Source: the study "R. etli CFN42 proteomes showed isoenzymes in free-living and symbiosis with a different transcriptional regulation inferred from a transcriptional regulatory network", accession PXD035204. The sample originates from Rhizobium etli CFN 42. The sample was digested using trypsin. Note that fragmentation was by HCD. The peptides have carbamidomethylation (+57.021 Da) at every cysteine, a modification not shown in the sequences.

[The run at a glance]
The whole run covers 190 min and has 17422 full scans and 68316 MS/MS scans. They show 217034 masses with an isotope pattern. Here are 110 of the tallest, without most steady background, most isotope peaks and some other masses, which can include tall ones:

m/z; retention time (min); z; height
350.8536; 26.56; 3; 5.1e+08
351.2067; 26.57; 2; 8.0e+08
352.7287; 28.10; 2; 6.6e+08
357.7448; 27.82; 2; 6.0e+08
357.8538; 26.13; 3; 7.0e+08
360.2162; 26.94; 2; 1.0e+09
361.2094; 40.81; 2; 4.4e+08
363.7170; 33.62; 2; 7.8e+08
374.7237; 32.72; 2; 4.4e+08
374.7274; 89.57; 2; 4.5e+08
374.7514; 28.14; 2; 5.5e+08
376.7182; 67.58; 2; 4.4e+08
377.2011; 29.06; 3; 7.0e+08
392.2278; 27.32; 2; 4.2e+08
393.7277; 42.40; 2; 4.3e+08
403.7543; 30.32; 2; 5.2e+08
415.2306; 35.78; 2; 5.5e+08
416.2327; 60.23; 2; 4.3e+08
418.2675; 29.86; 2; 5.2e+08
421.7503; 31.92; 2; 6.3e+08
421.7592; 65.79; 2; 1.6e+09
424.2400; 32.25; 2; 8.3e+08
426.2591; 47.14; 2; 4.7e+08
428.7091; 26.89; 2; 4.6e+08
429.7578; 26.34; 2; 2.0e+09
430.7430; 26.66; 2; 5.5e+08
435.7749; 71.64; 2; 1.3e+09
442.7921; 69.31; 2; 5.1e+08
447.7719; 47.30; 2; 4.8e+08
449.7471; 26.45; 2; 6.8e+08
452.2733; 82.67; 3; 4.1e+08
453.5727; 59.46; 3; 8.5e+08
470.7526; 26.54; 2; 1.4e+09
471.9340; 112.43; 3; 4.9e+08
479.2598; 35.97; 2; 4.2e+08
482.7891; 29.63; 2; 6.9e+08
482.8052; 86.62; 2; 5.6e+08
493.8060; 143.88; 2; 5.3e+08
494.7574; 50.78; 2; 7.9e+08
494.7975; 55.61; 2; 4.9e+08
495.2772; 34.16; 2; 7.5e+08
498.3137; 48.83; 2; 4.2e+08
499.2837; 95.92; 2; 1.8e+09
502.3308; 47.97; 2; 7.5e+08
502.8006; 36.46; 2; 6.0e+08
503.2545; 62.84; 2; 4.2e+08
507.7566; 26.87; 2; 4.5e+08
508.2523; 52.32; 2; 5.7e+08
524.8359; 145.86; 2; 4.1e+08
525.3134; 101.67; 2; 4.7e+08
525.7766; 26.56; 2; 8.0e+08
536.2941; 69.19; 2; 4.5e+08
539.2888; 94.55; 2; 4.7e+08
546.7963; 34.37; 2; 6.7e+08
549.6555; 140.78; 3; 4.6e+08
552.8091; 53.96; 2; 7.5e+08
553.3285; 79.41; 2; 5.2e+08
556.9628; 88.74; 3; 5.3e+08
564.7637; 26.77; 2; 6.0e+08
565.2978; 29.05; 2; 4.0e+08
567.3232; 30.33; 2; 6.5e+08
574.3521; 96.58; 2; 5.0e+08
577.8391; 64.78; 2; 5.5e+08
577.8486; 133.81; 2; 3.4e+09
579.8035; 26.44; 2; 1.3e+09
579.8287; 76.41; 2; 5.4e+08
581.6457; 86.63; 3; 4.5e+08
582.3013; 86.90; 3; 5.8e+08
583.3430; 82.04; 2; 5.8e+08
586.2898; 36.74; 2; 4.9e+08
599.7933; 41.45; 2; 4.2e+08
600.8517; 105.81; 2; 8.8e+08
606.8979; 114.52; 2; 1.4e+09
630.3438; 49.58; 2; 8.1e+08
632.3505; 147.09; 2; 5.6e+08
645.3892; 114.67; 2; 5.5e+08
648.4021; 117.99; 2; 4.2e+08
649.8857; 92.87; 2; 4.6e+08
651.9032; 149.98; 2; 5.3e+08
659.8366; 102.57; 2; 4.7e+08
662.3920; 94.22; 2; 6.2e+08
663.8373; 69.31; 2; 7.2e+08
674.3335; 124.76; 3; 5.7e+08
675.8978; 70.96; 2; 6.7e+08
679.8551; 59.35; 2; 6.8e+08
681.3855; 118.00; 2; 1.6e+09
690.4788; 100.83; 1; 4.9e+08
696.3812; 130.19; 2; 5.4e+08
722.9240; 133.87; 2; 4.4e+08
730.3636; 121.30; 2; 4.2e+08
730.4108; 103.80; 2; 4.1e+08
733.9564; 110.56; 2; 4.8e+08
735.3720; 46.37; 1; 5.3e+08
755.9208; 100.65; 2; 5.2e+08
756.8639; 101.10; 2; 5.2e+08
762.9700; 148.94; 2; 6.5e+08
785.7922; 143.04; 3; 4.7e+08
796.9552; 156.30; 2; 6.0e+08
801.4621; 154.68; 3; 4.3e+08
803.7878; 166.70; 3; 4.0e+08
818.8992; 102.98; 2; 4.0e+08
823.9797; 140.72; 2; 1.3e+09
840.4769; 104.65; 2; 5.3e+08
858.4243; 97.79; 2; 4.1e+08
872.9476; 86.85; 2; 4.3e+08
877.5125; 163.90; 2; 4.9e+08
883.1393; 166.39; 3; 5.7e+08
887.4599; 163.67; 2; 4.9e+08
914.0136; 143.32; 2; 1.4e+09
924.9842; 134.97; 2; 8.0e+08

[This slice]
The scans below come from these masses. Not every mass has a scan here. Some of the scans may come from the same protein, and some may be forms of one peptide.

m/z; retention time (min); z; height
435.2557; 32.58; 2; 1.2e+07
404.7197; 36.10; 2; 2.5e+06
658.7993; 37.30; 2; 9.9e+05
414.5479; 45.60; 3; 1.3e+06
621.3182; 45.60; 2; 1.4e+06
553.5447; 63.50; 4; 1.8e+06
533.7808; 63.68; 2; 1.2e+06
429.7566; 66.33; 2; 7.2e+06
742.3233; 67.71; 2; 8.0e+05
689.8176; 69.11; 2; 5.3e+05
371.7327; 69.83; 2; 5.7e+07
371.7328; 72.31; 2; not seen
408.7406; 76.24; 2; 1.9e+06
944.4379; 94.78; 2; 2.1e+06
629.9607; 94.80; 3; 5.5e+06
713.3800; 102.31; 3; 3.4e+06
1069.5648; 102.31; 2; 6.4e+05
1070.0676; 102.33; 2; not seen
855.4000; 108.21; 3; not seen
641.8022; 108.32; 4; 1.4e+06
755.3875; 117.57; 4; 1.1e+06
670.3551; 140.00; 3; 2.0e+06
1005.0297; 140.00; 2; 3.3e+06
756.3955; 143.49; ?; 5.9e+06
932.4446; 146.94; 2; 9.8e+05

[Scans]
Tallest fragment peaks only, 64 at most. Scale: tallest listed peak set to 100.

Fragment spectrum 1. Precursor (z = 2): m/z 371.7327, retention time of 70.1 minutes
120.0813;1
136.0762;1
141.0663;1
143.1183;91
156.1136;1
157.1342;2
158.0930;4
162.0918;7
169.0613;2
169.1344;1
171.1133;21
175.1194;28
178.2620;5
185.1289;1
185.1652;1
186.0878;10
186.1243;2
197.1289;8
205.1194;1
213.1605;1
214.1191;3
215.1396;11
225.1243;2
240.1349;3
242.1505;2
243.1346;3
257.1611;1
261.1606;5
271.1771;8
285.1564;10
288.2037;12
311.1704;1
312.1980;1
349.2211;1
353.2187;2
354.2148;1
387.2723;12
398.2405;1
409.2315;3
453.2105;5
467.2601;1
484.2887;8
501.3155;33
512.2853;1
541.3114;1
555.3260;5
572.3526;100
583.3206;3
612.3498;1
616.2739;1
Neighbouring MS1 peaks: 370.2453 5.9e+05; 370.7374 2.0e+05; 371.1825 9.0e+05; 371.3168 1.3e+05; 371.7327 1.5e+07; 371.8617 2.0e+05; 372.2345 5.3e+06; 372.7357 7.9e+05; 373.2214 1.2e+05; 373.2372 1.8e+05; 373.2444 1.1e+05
Proposed sequence: GLANVLR (leaning, 80%)
Peak identities: y1 at 175.12, y2 at 288.20, y3 at 387.27, y4 at 501.32, y5 at 572.35, b2 at 171.11, b3 at 242.15, y1-NH3 at 158.09, y2-NH3 at 271.18, y4-NH3 at 484.29, y5-NH3 at 555.33, a2 at 143.12, internal LA-CO at 157.13, internal LA at 185.13, internal VL-CO at 185.17, internal AN at 186.09, internal NV-CO at 186.12, internal VL at 213.16, internal NV at 214.12, internal ANV at 285.16, internal LANV at 398.24

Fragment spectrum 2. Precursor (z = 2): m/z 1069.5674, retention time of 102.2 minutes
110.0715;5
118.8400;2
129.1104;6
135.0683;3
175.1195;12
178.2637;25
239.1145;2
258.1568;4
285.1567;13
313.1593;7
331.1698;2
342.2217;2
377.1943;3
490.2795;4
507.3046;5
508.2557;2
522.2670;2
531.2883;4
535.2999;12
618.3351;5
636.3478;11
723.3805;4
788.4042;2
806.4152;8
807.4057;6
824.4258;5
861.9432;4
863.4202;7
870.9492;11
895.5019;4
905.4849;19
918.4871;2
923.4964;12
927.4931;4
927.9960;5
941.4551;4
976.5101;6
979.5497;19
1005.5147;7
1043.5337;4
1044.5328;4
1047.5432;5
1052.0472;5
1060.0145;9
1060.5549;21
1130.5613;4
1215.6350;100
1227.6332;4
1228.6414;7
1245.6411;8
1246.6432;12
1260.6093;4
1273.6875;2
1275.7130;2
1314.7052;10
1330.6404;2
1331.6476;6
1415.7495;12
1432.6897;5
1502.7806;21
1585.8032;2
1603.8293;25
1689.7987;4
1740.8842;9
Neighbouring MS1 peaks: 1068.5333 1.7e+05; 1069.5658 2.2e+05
Proposed sequence: NGILHTSTVPAAISATTGEAAR (confident, 99%)
Peak identities: y1 at 175.12, y9 at 863.42, y10 at 976.51, y11 at 1047.54, y13 at 1215.64, y14 at 1314.71, y15 at 1415.75, y16 at 1502.78, y17 at 1603.83, y18 at 1740.88, y18^2+ at 870.95, y19^2+ at 927.49, b3 at 285.16, b5 at 535.30, b6 at 636.35, b7 at 723.38, b8 at 824.43, b9 at 923.50, b13 at 1275.71, y18-H2O^2+ at 861.94, y19-H2O^2+ at 918.49, b6-H2O at 618.34, b8-H2O at 806.42, b8-NH3 at 807.41, b9-H2O at 905.48, a5 at 507.30, a9 at 895.50, p-H2O^2+ at 1060.55, internal HT at 239.11, immonium H at 110.07, y19^2+ iso1 at 928.00

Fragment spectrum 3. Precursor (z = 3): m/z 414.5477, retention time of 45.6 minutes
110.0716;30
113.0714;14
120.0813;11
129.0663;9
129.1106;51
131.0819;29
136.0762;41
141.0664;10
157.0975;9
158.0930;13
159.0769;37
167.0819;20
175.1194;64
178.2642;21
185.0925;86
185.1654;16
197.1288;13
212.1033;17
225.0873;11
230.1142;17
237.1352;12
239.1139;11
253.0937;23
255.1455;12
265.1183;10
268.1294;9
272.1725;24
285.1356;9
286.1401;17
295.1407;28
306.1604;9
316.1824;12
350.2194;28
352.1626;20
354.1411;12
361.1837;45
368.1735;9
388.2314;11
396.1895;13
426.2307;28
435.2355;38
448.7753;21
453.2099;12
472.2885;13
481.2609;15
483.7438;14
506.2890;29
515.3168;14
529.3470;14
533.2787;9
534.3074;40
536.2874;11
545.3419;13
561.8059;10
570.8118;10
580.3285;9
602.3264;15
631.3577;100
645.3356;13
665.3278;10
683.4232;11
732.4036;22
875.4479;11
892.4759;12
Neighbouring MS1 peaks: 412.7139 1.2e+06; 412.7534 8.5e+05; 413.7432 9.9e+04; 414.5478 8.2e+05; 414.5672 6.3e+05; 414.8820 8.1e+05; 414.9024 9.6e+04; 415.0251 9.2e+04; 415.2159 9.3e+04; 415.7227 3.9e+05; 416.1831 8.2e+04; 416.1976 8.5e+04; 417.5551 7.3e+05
Proposed sequence: GTVDHTPVYPR (confident, 99%)
Peak identities: y1 at 175.12, y2 at 272.17, y3 at 435.24, y4 at 534.31, y5 at 631.36, y5^2+ at 316.18, y6 at 732.40, b2 at 159.08, y1-NH3 at 158.09, y2-NH3 at 255.15, y7-H2O^2+ at 426.23, y8-H2O^2+ at 483.74, y9-H2O^2+ at 533.28, b2-H2O at 141.07, a2 at 131.08, internal VDH at 352.16, internal DHT at 354.14, internal TVDH at 453.21, immonium H at 110.07, immonium Y at 136.08

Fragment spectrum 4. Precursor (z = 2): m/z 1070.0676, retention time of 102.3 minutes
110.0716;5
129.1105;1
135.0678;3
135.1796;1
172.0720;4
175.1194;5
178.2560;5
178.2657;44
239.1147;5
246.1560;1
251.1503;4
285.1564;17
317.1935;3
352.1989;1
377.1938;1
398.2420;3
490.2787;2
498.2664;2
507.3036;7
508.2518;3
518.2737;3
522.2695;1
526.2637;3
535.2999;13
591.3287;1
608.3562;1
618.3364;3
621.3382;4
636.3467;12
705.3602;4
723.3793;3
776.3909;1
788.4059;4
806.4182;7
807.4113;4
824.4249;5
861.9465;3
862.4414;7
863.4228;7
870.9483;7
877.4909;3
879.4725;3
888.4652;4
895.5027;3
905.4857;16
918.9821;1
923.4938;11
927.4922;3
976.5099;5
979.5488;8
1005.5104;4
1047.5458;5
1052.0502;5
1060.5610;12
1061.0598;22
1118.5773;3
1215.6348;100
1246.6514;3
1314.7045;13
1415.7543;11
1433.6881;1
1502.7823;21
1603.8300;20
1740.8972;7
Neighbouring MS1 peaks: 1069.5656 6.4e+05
Proposed sequence: NGILHTSTVPAAISATTGEAAR with an M+1 precursor (confident, 99%)
Peak identities: y1 at 175.12, y2 at 246.16, y3 at 317.19, y7 at 705.36, y8 at 776.39, y9 at 863.42, y10 at 976.51, y11 at 1047.55, y12 at 1118.58, y13 at 1215.63, y14 at 1314.70, y15 at 1415.75, y16 at 1502.78, y17 at 1603.83, y18 at 1740.90, y18^2+ at 870.95, y19^2+ at 927.49, b2 at 172.07, b3 at 285.16, b4 at 398.24, b5 at 535.30, b6 at 636.35, b7 at 723.38, b8 at 824.42, b9 at 923.49, y18-H2O^2+ at 861.95, y18-NH3^2+ at 862.44, y19-NH3^2+ at 918.98, b5-NH3 at 518.27, b6-H2O at 618.34, b8-H2O at 806.42, b9-H2O at 905.49, a5 at 507.30, a6 at 608.36, a9 at 895.50, p-H2O^2+ at 1060.56, p-NH3^2+ at 1061.06, internal HT at 239.11, internal LH at 251.15, internal LHT at 352.20, immonium H at 110.07

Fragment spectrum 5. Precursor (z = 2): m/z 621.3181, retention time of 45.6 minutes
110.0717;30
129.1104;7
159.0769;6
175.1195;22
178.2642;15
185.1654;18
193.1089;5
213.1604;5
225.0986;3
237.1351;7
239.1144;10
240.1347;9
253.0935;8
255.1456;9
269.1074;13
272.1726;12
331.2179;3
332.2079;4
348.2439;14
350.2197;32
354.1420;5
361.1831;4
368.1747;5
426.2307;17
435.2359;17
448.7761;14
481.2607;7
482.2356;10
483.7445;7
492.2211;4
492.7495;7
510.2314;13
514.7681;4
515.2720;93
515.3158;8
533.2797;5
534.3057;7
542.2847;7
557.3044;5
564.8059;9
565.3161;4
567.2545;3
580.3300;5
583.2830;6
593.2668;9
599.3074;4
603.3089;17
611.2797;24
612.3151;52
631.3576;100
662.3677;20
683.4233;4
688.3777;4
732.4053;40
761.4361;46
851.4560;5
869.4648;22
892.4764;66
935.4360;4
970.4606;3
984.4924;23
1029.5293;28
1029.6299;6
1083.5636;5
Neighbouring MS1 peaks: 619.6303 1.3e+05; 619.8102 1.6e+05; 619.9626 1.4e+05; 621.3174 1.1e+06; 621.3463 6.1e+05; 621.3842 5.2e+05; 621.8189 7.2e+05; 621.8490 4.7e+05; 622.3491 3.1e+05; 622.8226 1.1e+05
The same neutral mass as scan 3, in a different charge state and at about the same time. Shared peaks include scan 3's b2, y1, y2, y3, y4, y5 and y6.
Proposed sequence: GTVDHTPVYPR (confident, 99%)
Peak identities: y1 at 175.12, y2 at 272.17, y3 at 435.24, y4 at 534.31, y5 at 631.36, y6 at 732.41, y7 at 869.46, y8 at 984.49, y8^2+ at 492.75, y9 at 1083.56, y9^2+ at 542.28, b2 at 159.08, b5 at 510.23, b6 at 611.28, b9 at 970.46, y2-NH3 at 255.15, y7-H2O at 851.46, y7-H2O^2+ at 426.23, y8-H2O^2+ at 483.74, y9-H2O^2+ at 533.28, b3-H2O at 240.13, b5-H2O at 492.22, b6-H2O at 593.27, a5 at 482.24, a6 at 583.28, p-H2O^2+ at 612.32, internal DH-CO at 225.10, internal HT at 239.11, internal DH at 253.09, internal DHT at 354.14, immonium H at 110.07

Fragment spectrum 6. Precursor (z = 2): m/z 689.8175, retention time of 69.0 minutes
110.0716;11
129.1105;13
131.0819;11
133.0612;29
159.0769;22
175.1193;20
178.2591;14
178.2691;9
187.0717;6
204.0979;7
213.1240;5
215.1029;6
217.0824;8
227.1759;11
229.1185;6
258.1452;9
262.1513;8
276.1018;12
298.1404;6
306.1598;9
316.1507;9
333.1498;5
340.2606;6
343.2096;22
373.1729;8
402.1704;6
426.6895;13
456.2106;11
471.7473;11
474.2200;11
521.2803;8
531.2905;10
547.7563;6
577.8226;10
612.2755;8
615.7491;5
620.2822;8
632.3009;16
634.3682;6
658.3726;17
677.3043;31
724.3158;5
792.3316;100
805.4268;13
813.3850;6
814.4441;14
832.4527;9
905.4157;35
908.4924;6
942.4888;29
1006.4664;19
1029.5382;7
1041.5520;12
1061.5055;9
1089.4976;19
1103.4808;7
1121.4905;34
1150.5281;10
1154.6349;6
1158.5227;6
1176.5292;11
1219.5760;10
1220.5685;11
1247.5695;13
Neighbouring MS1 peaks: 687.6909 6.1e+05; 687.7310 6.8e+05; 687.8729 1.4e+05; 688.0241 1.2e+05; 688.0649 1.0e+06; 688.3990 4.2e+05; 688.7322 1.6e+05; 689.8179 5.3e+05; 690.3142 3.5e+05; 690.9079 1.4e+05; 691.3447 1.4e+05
Proposed sequence: SAVDTIN[Deamidated]GGAGEMR (confident, 99%)
Peak identities: y1 at 175.12, y2 at 306.16, y6 at 620.28, y7 at 677.30, y8 at 792.33, y9 at 905.42, y10 at 1006.47, y11 at 1121.49, y12 at 1220.57, b2 at 159.08, b3 at 258.15, b4 at 373.17, b5 at 474.22, y11-H2O at 1103.48, b5-H2O at 456.21, a2 at 131.08, internal GE at 187.07, internal VD at 215.10, internal DT at 217.08, internal IN[Deamidated] at 229.12, internal VDT-H2O at 298.14, internal VDT at 316.15

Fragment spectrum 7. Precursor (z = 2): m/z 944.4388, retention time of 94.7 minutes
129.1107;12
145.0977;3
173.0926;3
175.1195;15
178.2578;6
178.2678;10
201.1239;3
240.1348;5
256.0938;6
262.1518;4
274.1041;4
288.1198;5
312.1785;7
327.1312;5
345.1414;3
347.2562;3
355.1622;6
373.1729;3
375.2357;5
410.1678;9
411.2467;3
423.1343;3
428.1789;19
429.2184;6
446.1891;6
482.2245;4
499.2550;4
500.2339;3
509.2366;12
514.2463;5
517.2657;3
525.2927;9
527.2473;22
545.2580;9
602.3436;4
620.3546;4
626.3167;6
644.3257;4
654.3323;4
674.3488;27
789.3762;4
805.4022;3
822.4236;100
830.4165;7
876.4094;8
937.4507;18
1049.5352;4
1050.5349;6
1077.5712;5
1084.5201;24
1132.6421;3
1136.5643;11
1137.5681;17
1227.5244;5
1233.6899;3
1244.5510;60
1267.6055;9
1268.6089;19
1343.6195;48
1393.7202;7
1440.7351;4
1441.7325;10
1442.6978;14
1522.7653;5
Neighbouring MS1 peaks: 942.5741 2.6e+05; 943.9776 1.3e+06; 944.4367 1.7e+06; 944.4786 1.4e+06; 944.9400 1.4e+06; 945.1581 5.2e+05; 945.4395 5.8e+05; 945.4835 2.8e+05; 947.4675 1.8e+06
Proposed sequence: TADGTVVCFDPAENVHR (confident, 99%)
Peak identities: y1 at 175.12, y2 at 312.18, y3 at 411.25, y4 at 525.29, y5 at 654.33, y7 at 822.42, y8 at 937.45, y9 at 1084.52, y10 at 1244.55, y11 at 1343.62, y12 at 1442.70, b2 at 173.09, b3 at 288.12, b4 at 345.14, b5 at 446.19, b6 at 545.26, b7 at 644.33, y7-NH3 at 805.40, y10-NH3 at 1227.52, b4-H2O at 327.13, b5-H2O at 428.18, b6-H2O at 527.25, b7-H2O at 626.32, a2 at 145.10, a6 at 517.27, internal TV at 201.12, internal DGT-H2O at 256.09, internal DGT at 274.10, internal DGTV at 373.17, internal CFD at 423.13

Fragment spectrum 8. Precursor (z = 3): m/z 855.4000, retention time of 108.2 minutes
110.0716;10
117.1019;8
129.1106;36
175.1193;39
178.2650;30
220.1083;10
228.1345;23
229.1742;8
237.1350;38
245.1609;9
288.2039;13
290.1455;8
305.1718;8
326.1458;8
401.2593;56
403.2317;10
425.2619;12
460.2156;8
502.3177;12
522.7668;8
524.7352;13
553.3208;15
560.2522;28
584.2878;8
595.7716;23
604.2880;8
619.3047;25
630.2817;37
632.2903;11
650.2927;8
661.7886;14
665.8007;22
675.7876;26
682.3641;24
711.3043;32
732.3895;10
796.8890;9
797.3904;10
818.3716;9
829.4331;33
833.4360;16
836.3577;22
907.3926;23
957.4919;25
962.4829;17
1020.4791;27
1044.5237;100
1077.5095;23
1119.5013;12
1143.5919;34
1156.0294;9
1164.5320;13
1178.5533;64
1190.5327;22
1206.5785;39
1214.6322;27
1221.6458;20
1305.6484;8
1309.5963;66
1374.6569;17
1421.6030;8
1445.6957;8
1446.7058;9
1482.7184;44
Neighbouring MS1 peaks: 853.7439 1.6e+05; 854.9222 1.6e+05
Proposed sequence: VHNSGHWTEAACAVSQFEQHIR (confident, 99%)
Peak identities: y1 at 175.12, y2 at 288.20, y3 at 425.26, y4 at 553.32, y5 at 682.36, y6 at 829.43, y7 at 957.49, y8 at 1044.52, y8^2+ at 522.77, y9 at 1143.59, y10 at 1214.63, y11 at 1374.66, y12 at 1445.70, y20^2+ at 1164.53, b2 at 237.14, b6 at 632.29, b7 at 818.37, b8^2+ at 460.22, b9^2+ at 524.74, b10 at 1119.50, b10^2+ at 560.25, b11 at 1190.53, b11^2+ at 595.77, b12^2+ at 675.79, b13 at 1421.60, b13^2+ at 711.30, y20-NH3^2+ at 1156.03, immonium H at 110.07, y12 iso1 at 1446.71

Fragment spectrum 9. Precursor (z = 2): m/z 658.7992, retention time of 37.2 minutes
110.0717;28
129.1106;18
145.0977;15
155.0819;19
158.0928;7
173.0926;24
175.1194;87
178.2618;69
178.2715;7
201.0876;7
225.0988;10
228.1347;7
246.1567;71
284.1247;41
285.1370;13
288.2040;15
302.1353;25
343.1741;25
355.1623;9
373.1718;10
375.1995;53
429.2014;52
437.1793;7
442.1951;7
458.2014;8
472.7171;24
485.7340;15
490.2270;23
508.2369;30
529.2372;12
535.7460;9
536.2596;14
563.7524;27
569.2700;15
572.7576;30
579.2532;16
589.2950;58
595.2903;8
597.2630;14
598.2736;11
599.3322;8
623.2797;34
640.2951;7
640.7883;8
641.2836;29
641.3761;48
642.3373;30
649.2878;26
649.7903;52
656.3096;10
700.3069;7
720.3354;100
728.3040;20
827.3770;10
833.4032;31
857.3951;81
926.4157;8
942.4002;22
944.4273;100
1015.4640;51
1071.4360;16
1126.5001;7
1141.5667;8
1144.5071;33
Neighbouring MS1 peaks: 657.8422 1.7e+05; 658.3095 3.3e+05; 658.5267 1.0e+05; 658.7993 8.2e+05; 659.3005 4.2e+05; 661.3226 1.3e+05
Proposed sequence: ATEASHMVDEAR (confident, 99%)
Peak identities: y1 at 175.12, y2 at 246.16, y3 at 375.20, y4 at 490.23, y5 at 589.30, y6 at 720.34, y7 at 857.40, y7^2+ at 429.20, y8 at 944.43, y8^2+ at 472.72, y9 at 1015.46, y9^2+ at 508.24, y10 at 1144.51, y10^2+ at 572.76, y11^2+ at 623.28, b2 at 173.09, b3 at 302.14, b4 at 373.17, b6 at 597.26, b7 at 728.30, b8 at 827.38, b9 at 942.40, b10 at 1071.44, y1-NH3 at 158.09, y8-H2O at 926.42, y10-H2O at 1126.50, y10-H2O^2+ at 563.75, b2-H2O at 155.08, b3-H2O at 284.12, b4-H2O at 355.16, b5-H2O at 442.20, b6-H2O at 579.25, a2 at 145.10, a6 at 569.27, a7 at 700.31, p-H2O^2+ at 649.79, internal EA at 201.09, internal SH at 225.10, immonium H at 110.07

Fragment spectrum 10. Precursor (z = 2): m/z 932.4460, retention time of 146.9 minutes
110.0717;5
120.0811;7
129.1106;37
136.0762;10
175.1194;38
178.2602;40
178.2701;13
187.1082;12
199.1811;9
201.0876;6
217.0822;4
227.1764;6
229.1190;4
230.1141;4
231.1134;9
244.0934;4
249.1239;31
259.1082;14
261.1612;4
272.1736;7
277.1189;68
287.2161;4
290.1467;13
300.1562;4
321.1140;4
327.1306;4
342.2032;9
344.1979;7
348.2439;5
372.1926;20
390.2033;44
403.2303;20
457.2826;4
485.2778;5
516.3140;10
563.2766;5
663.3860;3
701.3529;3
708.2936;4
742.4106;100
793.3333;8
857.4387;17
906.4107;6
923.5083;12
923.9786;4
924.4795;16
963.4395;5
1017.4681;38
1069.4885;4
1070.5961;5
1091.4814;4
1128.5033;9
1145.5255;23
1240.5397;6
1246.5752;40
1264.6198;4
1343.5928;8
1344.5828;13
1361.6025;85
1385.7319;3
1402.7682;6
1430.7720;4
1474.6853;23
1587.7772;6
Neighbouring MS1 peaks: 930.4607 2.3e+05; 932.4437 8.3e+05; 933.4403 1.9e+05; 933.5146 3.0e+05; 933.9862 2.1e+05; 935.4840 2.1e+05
Proposed sequence: EFLIDTQCDPEIIDR (confident, 99%)
Peak identities: y1 at 175.12, y2 at 290.15, y3 at 403.23, y4 at 516.31, y6 at 742.41, y7 at 857.44, y8 at 1017.47, y9 at 1145.53, y10 at 1246.58, y11 at 1361.60, y12 at 1474.69, y13 at 1587.78, b2 at 277.12, b3 at 390.20, y9-NH3 at 1128.50, y11-H2O at 1343.59, y11-NH3 at 1344.58, b2-H2O at 259.11, b3-H2O at 372.19, b4-H2O at 485.28, b6-H2O at 701.35, a2 at 249.12, internal LI-CO at 199.18, internal DT at 217.08, internal LI at 227.18, internal ID at 229.12, internal TQ at 230.11, internal FL at 261.16, internal LID at 342.20, immonium F at 120.08

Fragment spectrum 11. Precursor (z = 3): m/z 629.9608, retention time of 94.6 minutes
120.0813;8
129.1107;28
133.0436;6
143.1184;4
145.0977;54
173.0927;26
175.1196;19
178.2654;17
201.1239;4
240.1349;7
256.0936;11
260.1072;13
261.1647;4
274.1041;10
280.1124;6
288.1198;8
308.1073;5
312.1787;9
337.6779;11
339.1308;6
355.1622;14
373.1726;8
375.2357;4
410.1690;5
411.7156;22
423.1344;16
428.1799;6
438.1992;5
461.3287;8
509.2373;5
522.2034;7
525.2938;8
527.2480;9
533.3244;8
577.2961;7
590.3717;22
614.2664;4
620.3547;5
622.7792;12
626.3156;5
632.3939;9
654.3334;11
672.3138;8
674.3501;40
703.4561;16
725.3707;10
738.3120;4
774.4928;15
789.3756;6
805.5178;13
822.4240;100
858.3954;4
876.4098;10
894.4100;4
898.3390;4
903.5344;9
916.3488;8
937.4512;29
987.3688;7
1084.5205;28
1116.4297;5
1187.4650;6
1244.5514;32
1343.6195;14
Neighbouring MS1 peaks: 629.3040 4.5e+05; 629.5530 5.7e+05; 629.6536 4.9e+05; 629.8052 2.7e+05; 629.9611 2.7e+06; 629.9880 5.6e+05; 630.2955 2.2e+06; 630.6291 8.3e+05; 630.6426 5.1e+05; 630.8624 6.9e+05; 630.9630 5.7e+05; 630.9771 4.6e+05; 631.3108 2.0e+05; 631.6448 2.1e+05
Same neutral mass as scan 7, at another charge and at about the same time. Shared peaks include that scan's y2, y4, y5, y7, y8, y9, y10 and y11.
Proposed sequence: TADGTVVCFDPAENVHR (confident, 99%)
Peak identities: y1 at 175.12, y2 at 312.18, y4 at 525.29, y5 at 654.33, y6 at 725.37, y7 at 822.42, y7^2+ at 411.72, y8 at 937.45, y9 at 1084.52, y10 at 1244.55, y10^2+ at 622.78, y11 at 1343.62, y11^2+ at 672.31, y15^2+ at 858.40, b2 at 173.09, b3 at 288.12, y10-NH3^2+ at 614.27, b5-H2O at 428.18, b6-H2O at 527.25, b7-H2O at 626.32, a2 at 145.10, internal TV at 201.12, internal DGT-H2O at 256.09, internal VC at 260.11, internal DGT at 274.10, internal CF-CO at 280.11, internal CF at 308.11, internal DGTV at 373.17, internal CFD at 423.13, internal VCFD at 522.20, immonium F at 120.08, immonium C(cam) at 133.04

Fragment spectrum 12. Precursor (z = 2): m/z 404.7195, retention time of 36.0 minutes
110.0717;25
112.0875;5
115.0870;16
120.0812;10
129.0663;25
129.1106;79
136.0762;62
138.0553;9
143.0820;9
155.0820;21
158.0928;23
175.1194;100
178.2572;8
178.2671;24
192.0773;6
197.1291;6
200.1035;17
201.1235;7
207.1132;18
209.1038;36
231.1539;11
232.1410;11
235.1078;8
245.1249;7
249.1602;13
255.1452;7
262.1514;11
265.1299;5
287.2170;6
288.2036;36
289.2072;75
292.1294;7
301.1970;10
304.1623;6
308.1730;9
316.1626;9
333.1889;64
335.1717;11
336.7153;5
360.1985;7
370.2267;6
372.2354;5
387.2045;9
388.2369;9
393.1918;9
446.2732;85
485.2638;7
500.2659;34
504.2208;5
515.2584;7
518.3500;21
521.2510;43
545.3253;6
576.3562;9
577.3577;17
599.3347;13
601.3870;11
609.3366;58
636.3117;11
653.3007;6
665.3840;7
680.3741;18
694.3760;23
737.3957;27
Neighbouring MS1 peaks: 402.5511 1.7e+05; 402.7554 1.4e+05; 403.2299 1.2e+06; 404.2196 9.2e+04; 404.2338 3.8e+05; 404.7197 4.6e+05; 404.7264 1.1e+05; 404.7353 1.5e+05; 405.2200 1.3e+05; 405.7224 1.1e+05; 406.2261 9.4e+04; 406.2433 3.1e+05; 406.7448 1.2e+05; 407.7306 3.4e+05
Proposed sequence: QFSLSAR (leaning, 65%)
Peak identities: y1 at 175.12, y3 at 333.19, y4 at 446.27, y6 at 680.37, y1-NH3 at 158.09, y3-NH3 at 316.16, a3 at 335.17, immonium R-NH3 at 112.09, immonium F at 120.08

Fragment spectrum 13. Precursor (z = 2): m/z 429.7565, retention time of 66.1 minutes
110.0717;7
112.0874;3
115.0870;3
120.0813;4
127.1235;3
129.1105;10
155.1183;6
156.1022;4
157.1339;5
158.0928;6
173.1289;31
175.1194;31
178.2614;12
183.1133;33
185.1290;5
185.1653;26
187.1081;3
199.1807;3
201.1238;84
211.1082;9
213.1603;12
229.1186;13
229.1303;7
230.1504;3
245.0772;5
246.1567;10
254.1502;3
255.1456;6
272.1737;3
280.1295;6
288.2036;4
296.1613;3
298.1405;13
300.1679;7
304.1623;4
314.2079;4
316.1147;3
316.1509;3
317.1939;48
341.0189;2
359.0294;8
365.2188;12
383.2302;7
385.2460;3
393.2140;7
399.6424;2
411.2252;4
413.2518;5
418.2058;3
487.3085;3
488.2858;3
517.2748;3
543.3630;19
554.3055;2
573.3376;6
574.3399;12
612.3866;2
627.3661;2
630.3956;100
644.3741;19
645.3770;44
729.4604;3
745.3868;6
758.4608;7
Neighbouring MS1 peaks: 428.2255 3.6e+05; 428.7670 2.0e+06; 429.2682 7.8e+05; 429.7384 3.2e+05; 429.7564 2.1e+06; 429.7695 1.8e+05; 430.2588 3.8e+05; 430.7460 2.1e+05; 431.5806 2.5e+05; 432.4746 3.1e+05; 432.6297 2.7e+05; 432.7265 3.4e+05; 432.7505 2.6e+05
Proposed sequence: EVSIIAAR (fairly confident, 95%)
Peak identities: y1 at 175.12, y2 at 246.16, y3 at 317.19, y5 at 543.36, y6 at 630.40, y7 at 729.46, b2 at 229.12, b3 at 316.15, y1-NH3 at 158.09, y2-NH3 at 229.13, y3-NH3 at 300.17, y4-NH3 at 413.25, y6-H2O at 612.39, b2-H2O at 211.11, b3-H2O at 298.14, b4-H2O at 411.23, a2 at 201.12, internal IA-CO at 157.13, internal IA at 185.13, internal VS at 187.11, internal SII at 314.21, internal SIIA at 385.25, immonium R-NH3 at 112.09

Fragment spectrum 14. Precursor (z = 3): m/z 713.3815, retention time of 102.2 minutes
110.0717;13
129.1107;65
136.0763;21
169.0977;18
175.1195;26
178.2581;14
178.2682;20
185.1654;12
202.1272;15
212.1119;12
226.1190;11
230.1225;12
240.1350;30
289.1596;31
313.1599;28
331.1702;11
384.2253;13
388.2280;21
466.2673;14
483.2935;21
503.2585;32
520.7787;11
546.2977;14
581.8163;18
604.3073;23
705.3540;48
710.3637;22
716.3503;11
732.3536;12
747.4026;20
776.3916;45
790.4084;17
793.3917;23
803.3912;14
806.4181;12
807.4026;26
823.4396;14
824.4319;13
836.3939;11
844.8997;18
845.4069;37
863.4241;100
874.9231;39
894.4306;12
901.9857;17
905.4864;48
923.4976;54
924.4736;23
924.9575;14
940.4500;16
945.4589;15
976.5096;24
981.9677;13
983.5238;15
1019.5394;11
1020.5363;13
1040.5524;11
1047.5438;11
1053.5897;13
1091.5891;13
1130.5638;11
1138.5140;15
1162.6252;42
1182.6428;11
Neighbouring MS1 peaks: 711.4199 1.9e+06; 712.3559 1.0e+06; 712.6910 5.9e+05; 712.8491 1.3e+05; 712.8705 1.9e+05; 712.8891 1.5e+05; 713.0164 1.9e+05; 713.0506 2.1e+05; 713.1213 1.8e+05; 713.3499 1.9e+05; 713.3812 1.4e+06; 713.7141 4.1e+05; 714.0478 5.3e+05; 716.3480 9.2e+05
Same neutral mass as scan 2, in a different charge state and at about the same time. Shared peaks include that scan's b8, b9, y1, y9, y10 and y11.
Proposed sequence: NGILHTSTVPAAISATTGEAAR (confident, 99%)
Peak identities: y1 at 175.12, y5 at 503.26, y6 at 604.31, y7 at 705.35, y8 at 776.39, y9 at 863.42, y10 at 976.51, y11 at 1047.54, b8 at 824.43, b9 at 923.50, b11 at 1091.59, b11^2+ at 546.30, b12 at 1162.63, b12^2+ at 581.82, y9-H2O at 845.41, b8-H2O at 806.42, b8-NH3 at 807.40, b9-H2O at 905.49, internal PA at 169.10, internal PAA at 240.14, immonium H at 110.07

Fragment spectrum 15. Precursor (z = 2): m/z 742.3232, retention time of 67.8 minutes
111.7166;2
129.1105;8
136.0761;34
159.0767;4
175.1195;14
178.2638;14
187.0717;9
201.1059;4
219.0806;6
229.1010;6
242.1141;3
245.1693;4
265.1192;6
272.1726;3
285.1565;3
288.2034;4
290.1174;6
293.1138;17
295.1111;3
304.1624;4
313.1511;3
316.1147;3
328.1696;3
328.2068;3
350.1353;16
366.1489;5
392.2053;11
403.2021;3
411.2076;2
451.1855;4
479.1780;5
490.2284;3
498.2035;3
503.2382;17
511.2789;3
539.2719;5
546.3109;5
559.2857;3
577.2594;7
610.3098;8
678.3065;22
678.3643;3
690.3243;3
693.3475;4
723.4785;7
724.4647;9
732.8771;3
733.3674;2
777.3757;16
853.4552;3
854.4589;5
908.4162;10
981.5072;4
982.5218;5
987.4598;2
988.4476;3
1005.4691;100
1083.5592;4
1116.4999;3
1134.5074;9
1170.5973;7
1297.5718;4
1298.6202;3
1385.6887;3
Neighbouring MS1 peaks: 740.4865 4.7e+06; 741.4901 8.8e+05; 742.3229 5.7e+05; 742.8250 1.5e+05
Proposed sequence: GEYEPMVTSGEER (confident, 99%)
Peak identities: y1 at 175.12, y2 at 304.16, y4 at 490.23, y5 at 577.26, y6 at 678.31, y7 at 777.38, y8 at 908.42, y9 at 1005.47, y9^2+ at 503.24, y10 at 1134.51, y11 at 1297.57, b2 at 187.07, b3 at 350.14, b4 at 479.18, y9-H2O at 987.46, y9-NH3 at 988.45, y10-H2O at 1116.50, a2 at 159.08, a4 at 451.19, internal PM-CO at 201.11, internal PM at 229.10, internal EY-CO at 265.12, internal EY at 293.11, internal GEE at 316.11, internal PMV at 328.17, immonium Y at 136.08

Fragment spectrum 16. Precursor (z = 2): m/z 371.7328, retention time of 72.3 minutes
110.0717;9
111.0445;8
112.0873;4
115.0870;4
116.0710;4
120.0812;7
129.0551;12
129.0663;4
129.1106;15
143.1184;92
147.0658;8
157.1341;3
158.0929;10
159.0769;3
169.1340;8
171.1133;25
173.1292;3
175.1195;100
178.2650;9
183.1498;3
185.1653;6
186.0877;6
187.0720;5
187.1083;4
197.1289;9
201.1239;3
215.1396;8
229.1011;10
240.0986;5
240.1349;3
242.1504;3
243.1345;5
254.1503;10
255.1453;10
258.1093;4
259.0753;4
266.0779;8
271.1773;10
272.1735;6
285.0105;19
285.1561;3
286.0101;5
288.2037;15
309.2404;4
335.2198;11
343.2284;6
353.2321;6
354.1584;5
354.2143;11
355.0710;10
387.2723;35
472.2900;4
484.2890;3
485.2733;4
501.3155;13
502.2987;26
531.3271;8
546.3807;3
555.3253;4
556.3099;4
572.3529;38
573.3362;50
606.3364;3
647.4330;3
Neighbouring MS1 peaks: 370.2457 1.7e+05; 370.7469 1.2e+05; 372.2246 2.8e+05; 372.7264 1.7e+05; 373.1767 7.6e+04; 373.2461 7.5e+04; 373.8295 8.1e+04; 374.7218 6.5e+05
Proposed sequence: GLANVLR (leaning, 80%)
Peak identities: y1 at 175.12, y2 at 288.20, y3 at 387.27, y4 at 501.32, y5 at 572.35, b2 at 171.11, b3 at 242.15, y1-NH3 at 158.09, y2-NH3 at 271.18, y4-NH3 at 484.29, y5-NH3 at 555.33, a2 at 143.12, internal AN at 186.09, internal ANV at 285.16, immonium R-NH3 at 112.09

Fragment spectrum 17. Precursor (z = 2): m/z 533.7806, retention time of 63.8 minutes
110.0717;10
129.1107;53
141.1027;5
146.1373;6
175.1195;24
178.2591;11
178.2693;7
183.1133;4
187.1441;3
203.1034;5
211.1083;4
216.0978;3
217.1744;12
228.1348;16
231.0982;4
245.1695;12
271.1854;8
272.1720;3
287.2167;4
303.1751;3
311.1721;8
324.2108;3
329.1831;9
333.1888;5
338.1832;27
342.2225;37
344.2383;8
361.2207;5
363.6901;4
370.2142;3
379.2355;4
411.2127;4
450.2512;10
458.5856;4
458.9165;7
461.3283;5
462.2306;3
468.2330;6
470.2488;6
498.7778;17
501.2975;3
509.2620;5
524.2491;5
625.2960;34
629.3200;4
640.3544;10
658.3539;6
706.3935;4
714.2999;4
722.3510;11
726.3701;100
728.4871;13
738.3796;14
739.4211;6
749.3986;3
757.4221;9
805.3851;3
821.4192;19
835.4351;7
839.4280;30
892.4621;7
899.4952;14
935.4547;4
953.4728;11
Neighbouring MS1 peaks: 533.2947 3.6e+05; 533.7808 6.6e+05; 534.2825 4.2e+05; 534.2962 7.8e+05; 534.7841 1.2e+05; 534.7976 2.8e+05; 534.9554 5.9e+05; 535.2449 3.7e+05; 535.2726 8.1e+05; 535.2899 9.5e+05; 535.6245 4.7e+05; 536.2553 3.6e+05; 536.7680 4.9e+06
Proposed sequence: INTITADYR (confident, 99%)
Peak identities: y1 at 175.12, y2 at 338.18, y4 at 524.25, y5 at 625.30, y6 at 738.38, y7 at 839.43, y8 at 953.47, b2 at 228.13, b3 at 329.18, y7-H2O at 821.42, y7-H2O^2+ at 411.21, y8-H2O at 935.45, y8-H2O^2+ at 468.23, b2-NH3 at 211.11, b3-H2O at 311.17

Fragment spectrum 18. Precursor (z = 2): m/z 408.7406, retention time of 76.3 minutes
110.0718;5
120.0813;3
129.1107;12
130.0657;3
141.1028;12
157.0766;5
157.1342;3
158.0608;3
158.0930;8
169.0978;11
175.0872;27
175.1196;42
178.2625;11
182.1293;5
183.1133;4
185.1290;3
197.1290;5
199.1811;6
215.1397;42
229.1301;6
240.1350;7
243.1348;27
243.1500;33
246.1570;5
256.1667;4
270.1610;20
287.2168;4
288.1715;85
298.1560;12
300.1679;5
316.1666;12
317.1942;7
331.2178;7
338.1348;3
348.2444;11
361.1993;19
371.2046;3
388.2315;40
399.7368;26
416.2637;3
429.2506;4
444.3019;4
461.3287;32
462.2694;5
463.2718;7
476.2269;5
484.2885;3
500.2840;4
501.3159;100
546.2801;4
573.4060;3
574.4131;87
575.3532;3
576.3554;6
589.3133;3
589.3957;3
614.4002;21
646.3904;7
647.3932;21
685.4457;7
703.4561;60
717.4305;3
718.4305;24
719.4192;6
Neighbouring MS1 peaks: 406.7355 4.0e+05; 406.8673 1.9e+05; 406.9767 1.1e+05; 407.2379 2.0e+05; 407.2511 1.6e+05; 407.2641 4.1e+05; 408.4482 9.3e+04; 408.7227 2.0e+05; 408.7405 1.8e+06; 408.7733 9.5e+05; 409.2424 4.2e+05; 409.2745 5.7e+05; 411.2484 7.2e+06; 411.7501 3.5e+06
Proposed sequence: MLAIAAAR (fairly confident, 95%)
Peak identities: y1 at 175.12, y2 at 246.16, y3 at 317.19, y4 at 388.23, y5 at 501.32, b3 at 316.17, b4 at 429.25, y1-NH3 at 158.09, y2-NH3 at 229.13, y3-NH3 at 300.17, y4-NH3 at 371.20, y5-NH3 at 484.29, b3-H2O at 298.16, a3 at 288.17, p-H2O^2+ at 399.74, internal AIA at 256.17

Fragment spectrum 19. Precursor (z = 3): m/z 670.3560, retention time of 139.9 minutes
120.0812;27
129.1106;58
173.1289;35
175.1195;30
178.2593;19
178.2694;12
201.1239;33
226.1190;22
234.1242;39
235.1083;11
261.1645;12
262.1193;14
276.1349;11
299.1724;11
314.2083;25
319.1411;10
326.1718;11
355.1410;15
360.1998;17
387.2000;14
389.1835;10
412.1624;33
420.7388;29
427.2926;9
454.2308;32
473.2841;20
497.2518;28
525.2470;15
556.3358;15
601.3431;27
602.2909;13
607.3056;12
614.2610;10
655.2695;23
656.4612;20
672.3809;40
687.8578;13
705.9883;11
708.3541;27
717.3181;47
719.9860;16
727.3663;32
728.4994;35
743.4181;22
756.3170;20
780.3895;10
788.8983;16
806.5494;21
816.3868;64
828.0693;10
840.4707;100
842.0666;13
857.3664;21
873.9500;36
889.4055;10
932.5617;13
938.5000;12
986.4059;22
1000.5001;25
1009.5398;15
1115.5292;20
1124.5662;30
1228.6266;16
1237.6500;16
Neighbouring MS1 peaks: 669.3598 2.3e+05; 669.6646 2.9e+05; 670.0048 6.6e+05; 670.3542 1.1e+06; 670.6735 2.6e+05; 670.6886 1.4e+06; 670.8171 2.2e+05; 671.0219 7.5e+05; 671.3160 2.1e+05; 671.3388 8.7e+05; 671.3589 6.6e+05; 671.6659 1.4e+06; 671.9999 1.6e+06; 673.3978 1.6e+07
Proposed sequence: TVILEPQLDCPAAQLANR (confident, 99%)
Peak identities: y1 at 175.12, y3 at 360.20, y4 at 473.28, y5 at 601.34, y6 at 672.38, y7 at 743.42, y8 at 840.47, y8^2+ at 420.74, y9 at 1000.50, y10 at 1115.53, y13^2+ at 727.37, b2 at 201.12, b3 at 314.21, b4 at 427.29, b5 at 556.34, a2 at 173.13, internal LAN at 299.17, internal PQLD at 454.23, internal PQLDC at 614.26

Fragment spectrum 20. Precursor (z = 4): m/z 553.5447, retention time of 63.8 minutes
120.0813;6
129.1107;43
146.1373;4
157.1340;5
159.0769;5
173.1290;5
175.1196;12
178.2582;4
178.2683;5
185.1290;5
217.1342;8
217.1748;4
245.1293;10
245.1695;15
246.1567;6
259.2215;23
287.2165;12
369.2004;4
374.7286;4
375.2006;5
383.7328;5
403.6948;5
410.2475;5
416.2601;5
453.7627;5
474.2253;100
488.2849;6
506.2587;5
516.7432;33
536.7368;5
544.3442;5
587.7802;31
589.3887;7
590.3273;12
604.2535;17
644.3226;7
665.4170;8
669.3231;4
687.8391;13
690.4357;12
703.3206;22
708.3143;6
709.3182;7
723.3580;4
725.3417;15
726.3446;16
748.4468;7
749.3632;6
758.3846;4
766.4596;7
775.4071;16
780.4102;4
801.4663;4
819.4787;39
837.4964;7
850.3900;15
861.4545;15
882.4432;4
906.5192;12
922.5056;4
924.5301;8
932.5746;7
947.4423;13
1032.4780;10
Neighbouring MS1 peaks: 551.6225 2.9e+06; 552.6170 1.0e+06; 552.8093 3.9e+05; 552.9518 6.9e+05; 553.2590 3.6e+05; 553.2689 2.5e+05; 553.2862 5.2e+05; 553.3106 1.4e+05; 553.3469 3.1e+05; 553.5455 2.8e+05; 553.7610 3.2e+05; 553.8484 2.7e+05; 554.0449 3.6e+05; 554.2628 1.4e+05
Proposed sequence: NLRPALTASLAAPEHYHGHR (confident, 99%)
Peak identities: y1 at 175.12, y3 at 369.20, y4 at 506.26, y5 at 669.32, y6^2+ at 403.69, y8 at 1032.48, y8^2+ at 516.74, y10^2+ at 587.78, y11^2+ at 644.32, y12^2+ at 687.84, y13^2+ at 723.36, b6 at 665.42, b7 at 766.46, b7^2+ at 383.73, b8 at 837.50, b9 at 924.53, b7-H2O at 748.45, b7-H2O^2+ at 374.73, b8-H2O at 819.48, b8-H2O^2+ at 410.25, b9-H2O at 906.52, b9-H2O^2+ at 453.76

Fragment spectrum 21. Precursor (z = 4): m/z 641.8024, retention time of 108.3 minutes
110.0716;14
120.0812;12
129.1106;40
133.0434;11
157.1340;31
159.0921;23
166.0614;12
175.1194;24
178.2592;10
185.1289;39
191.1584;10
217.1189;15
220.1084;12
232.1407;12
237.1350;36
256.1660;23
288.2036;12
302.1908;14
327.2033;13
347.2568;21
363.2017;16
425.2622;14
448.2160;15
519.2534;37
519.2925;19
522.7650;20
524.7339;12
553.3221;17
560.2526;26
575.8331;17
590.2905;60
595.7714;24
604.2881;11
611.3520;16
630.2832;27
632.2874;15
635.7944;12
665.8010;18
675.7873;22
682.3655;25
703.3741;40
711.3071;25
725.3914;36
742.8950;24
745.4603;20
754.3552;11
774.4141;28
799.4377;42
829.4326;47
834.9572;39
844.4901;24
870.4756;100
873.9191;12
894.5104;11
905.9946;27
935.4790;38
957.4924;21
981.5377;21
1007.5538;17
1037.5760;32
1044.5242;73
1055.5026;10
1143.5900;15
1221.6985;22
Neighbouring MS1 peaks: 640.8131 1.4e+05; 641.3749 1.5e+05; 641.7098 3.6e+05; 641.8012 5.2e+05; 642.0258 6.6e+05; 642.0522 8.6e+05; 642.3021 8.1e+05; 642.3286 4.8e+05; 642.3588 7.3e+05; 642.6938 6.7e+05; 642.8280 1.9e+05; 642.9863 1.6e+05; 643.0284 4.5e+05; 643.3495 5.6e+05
Same neutral mass as scan 8, in a different charge state and at about the same time. Recurring here: that scan's y3, y4, y5, y6, y7, y8, y8^2+ and y9.
Proposed sequence: VHNSGHWTEAACAVSQFEQHIR (confident, 99%)
Peak identities: y1 at 175.12, y2 at 288.20, y3 at 425.26, y4 at 553.32, y5 at 682.37, y6 at 829.43, y7 at 957.49, y8 at 1044.52, y8^2+ at 522.77, y9 at 1143.59, y15^2+ at 873.92, b2 at 237.14, b6 at 632.29, b9^2+ at 524.73, b10^2+ at 560.25, b11^2+ at 595.77, b12^2+ at 675.79, b13^2+ at 711.31, immonium H at 110.07, immonium F at 120.08, immonium C(cam) at 133.04, immonium W at 159.09
Further peaks fit a co-eluting peptide: LAAALERPSQIAIAASEGR, 3+, precursor 642.03. Ions: b2 at 185.13, y2 at 232.14, b3 at 256.17, b4 at 327.20, y4 at 448.22, y5 at 519.25, y6 at 590.29, y7 at 703.37, y8 at 774.41, b10 at 1037.58, b12 at 1221.70

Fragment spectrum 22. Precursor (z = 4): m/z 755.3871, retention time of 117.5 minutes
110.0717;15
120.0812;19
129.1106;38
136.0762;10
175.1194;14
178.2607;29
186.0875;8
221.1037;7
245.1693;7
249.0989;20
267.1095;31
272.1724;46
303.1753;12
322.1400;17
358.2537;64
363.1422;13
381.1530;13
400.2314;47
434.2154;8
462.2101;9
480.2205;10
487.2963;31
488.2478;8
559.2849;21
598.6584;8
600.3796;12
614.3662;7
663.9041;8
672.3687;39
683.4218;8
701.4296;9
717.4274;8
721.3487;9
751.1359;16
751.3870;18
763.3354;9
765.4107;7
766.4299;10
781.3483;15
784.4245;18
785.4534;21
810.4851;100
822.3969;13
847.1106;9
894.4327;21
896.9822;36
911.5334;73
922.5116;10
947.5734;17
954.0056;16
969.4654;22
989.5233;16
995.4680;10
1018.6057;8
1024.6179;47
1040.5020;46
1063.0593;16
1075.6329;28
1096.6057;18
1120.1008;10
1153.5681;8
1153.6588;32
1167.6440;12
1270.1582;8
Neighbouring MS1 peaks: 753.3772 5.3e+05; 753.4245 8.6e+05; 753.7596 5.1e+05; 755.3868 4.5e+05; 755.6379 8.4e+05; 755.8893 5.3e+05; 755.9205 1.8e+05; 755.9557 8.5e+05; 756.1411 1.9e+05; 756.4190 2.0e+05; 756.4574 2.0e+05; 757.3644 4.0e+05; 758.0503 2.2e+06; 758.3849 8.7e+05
Proposed sequence: unassigned

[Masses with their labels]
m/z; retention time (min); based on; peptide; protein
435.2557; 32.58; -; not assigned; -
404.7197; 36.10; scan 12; QFSLSAR (uncertain); DNA 3'-5' helicase (A0A7W6V793), if the peptide is right
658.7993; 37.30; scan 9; ATEASHMVDEAR; Methyl-accepting chemotaxis protein (Q8KL21)
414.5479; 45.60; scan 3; GTVDHTPVYPR; RHE_CH01848 (or a close relative)
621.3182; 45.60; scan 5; GTVDHTPVYPR; RHE_CH01848 (or a close relative)
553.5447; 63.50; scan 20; NLRPALTASLAAPEHYHGHR; RHE_CH01848
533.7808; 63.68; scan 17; INTITADYR; Methyl-accepting chemotaxis protein (Q8KL21)
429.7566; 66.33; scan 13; EVSIIAAR; purK
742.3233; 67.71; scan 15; GEYEPMVTSGEER; Methyl-accepting chemotaxis protein (Q8KL21)
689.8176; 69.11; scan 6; SAVDTIN[Deamidated]GGAGEMR; Methyl-accepting chemotaxis protein (Q8KL21)
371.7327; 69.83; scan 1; GLANVLR (uncertain); DNA 3'-5' helicase (A0A7W6V793), if the peptide is right
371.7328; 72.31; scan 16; GLANVLR (uncertain); DNA 3'-5' helicase (A0A7W6V793), if the peptide is right
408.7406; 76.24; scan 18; MLAIAAAR; purK
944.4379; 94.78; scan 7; TADGTVVCFDPAENVHR; purK
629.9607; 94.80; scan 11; TADGTVVCFDPAENVHR; purK
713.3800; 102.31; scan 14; NGILHTSTVPAAISATTGEAAR; purK
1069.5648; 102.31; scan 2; NGILHTSTVPAAISATTGEAAR; purK
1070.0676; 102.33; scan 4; NGILHTSTVPAAISATTGEAAR with an M+1 precursor; purK
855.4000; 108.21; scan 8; VHNSGHWTEAACAVSQFEQHIR; purK
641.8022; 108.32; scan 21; VHNSGHWTEAACAVSQFEQHIR; purK
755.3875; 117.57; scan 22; not assigned; -
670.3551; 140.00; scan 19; TVILEPQLDCPAAQLANR; purK
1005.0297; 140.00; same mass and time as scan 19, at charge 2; TVILEPQLDCPAAQLANR; purK
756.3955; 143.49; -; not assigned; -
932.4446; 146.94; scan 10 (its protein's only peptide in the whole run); EFLIDTQCDPEIIDR; Hypothetical conserved protein (Q2K8N8) (rests on one peptide)

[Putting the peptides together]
- Scans 2, 4, 7, 8, 11, 13, 14, 18, 19 and 21: 6 peptides of N5-carboxyaminoimidazole ribonucleotide synthase (purK, Q2K4E8). These scans cover residues 34-41, 46-63, 203-249 and 286-307 of its 373 residues.
- Scans 3, 5 and 20: 2 peptides of UPF0758 protein RHE_CH01848 (RHE_CH01848, Q2K946). These scans cover residues 40-59 and 195-205 of its 274 residues. 1 of the peptides could also come from a close relative.
- Scans 6, 9, 15 and 17: 4 peptides of Methyl-accepting chemotaxis protein (RHE_PD00096, Q8KL21). These scans cover residues 55-63, 98-110, 376-389 and 427-438 of its 669 residues.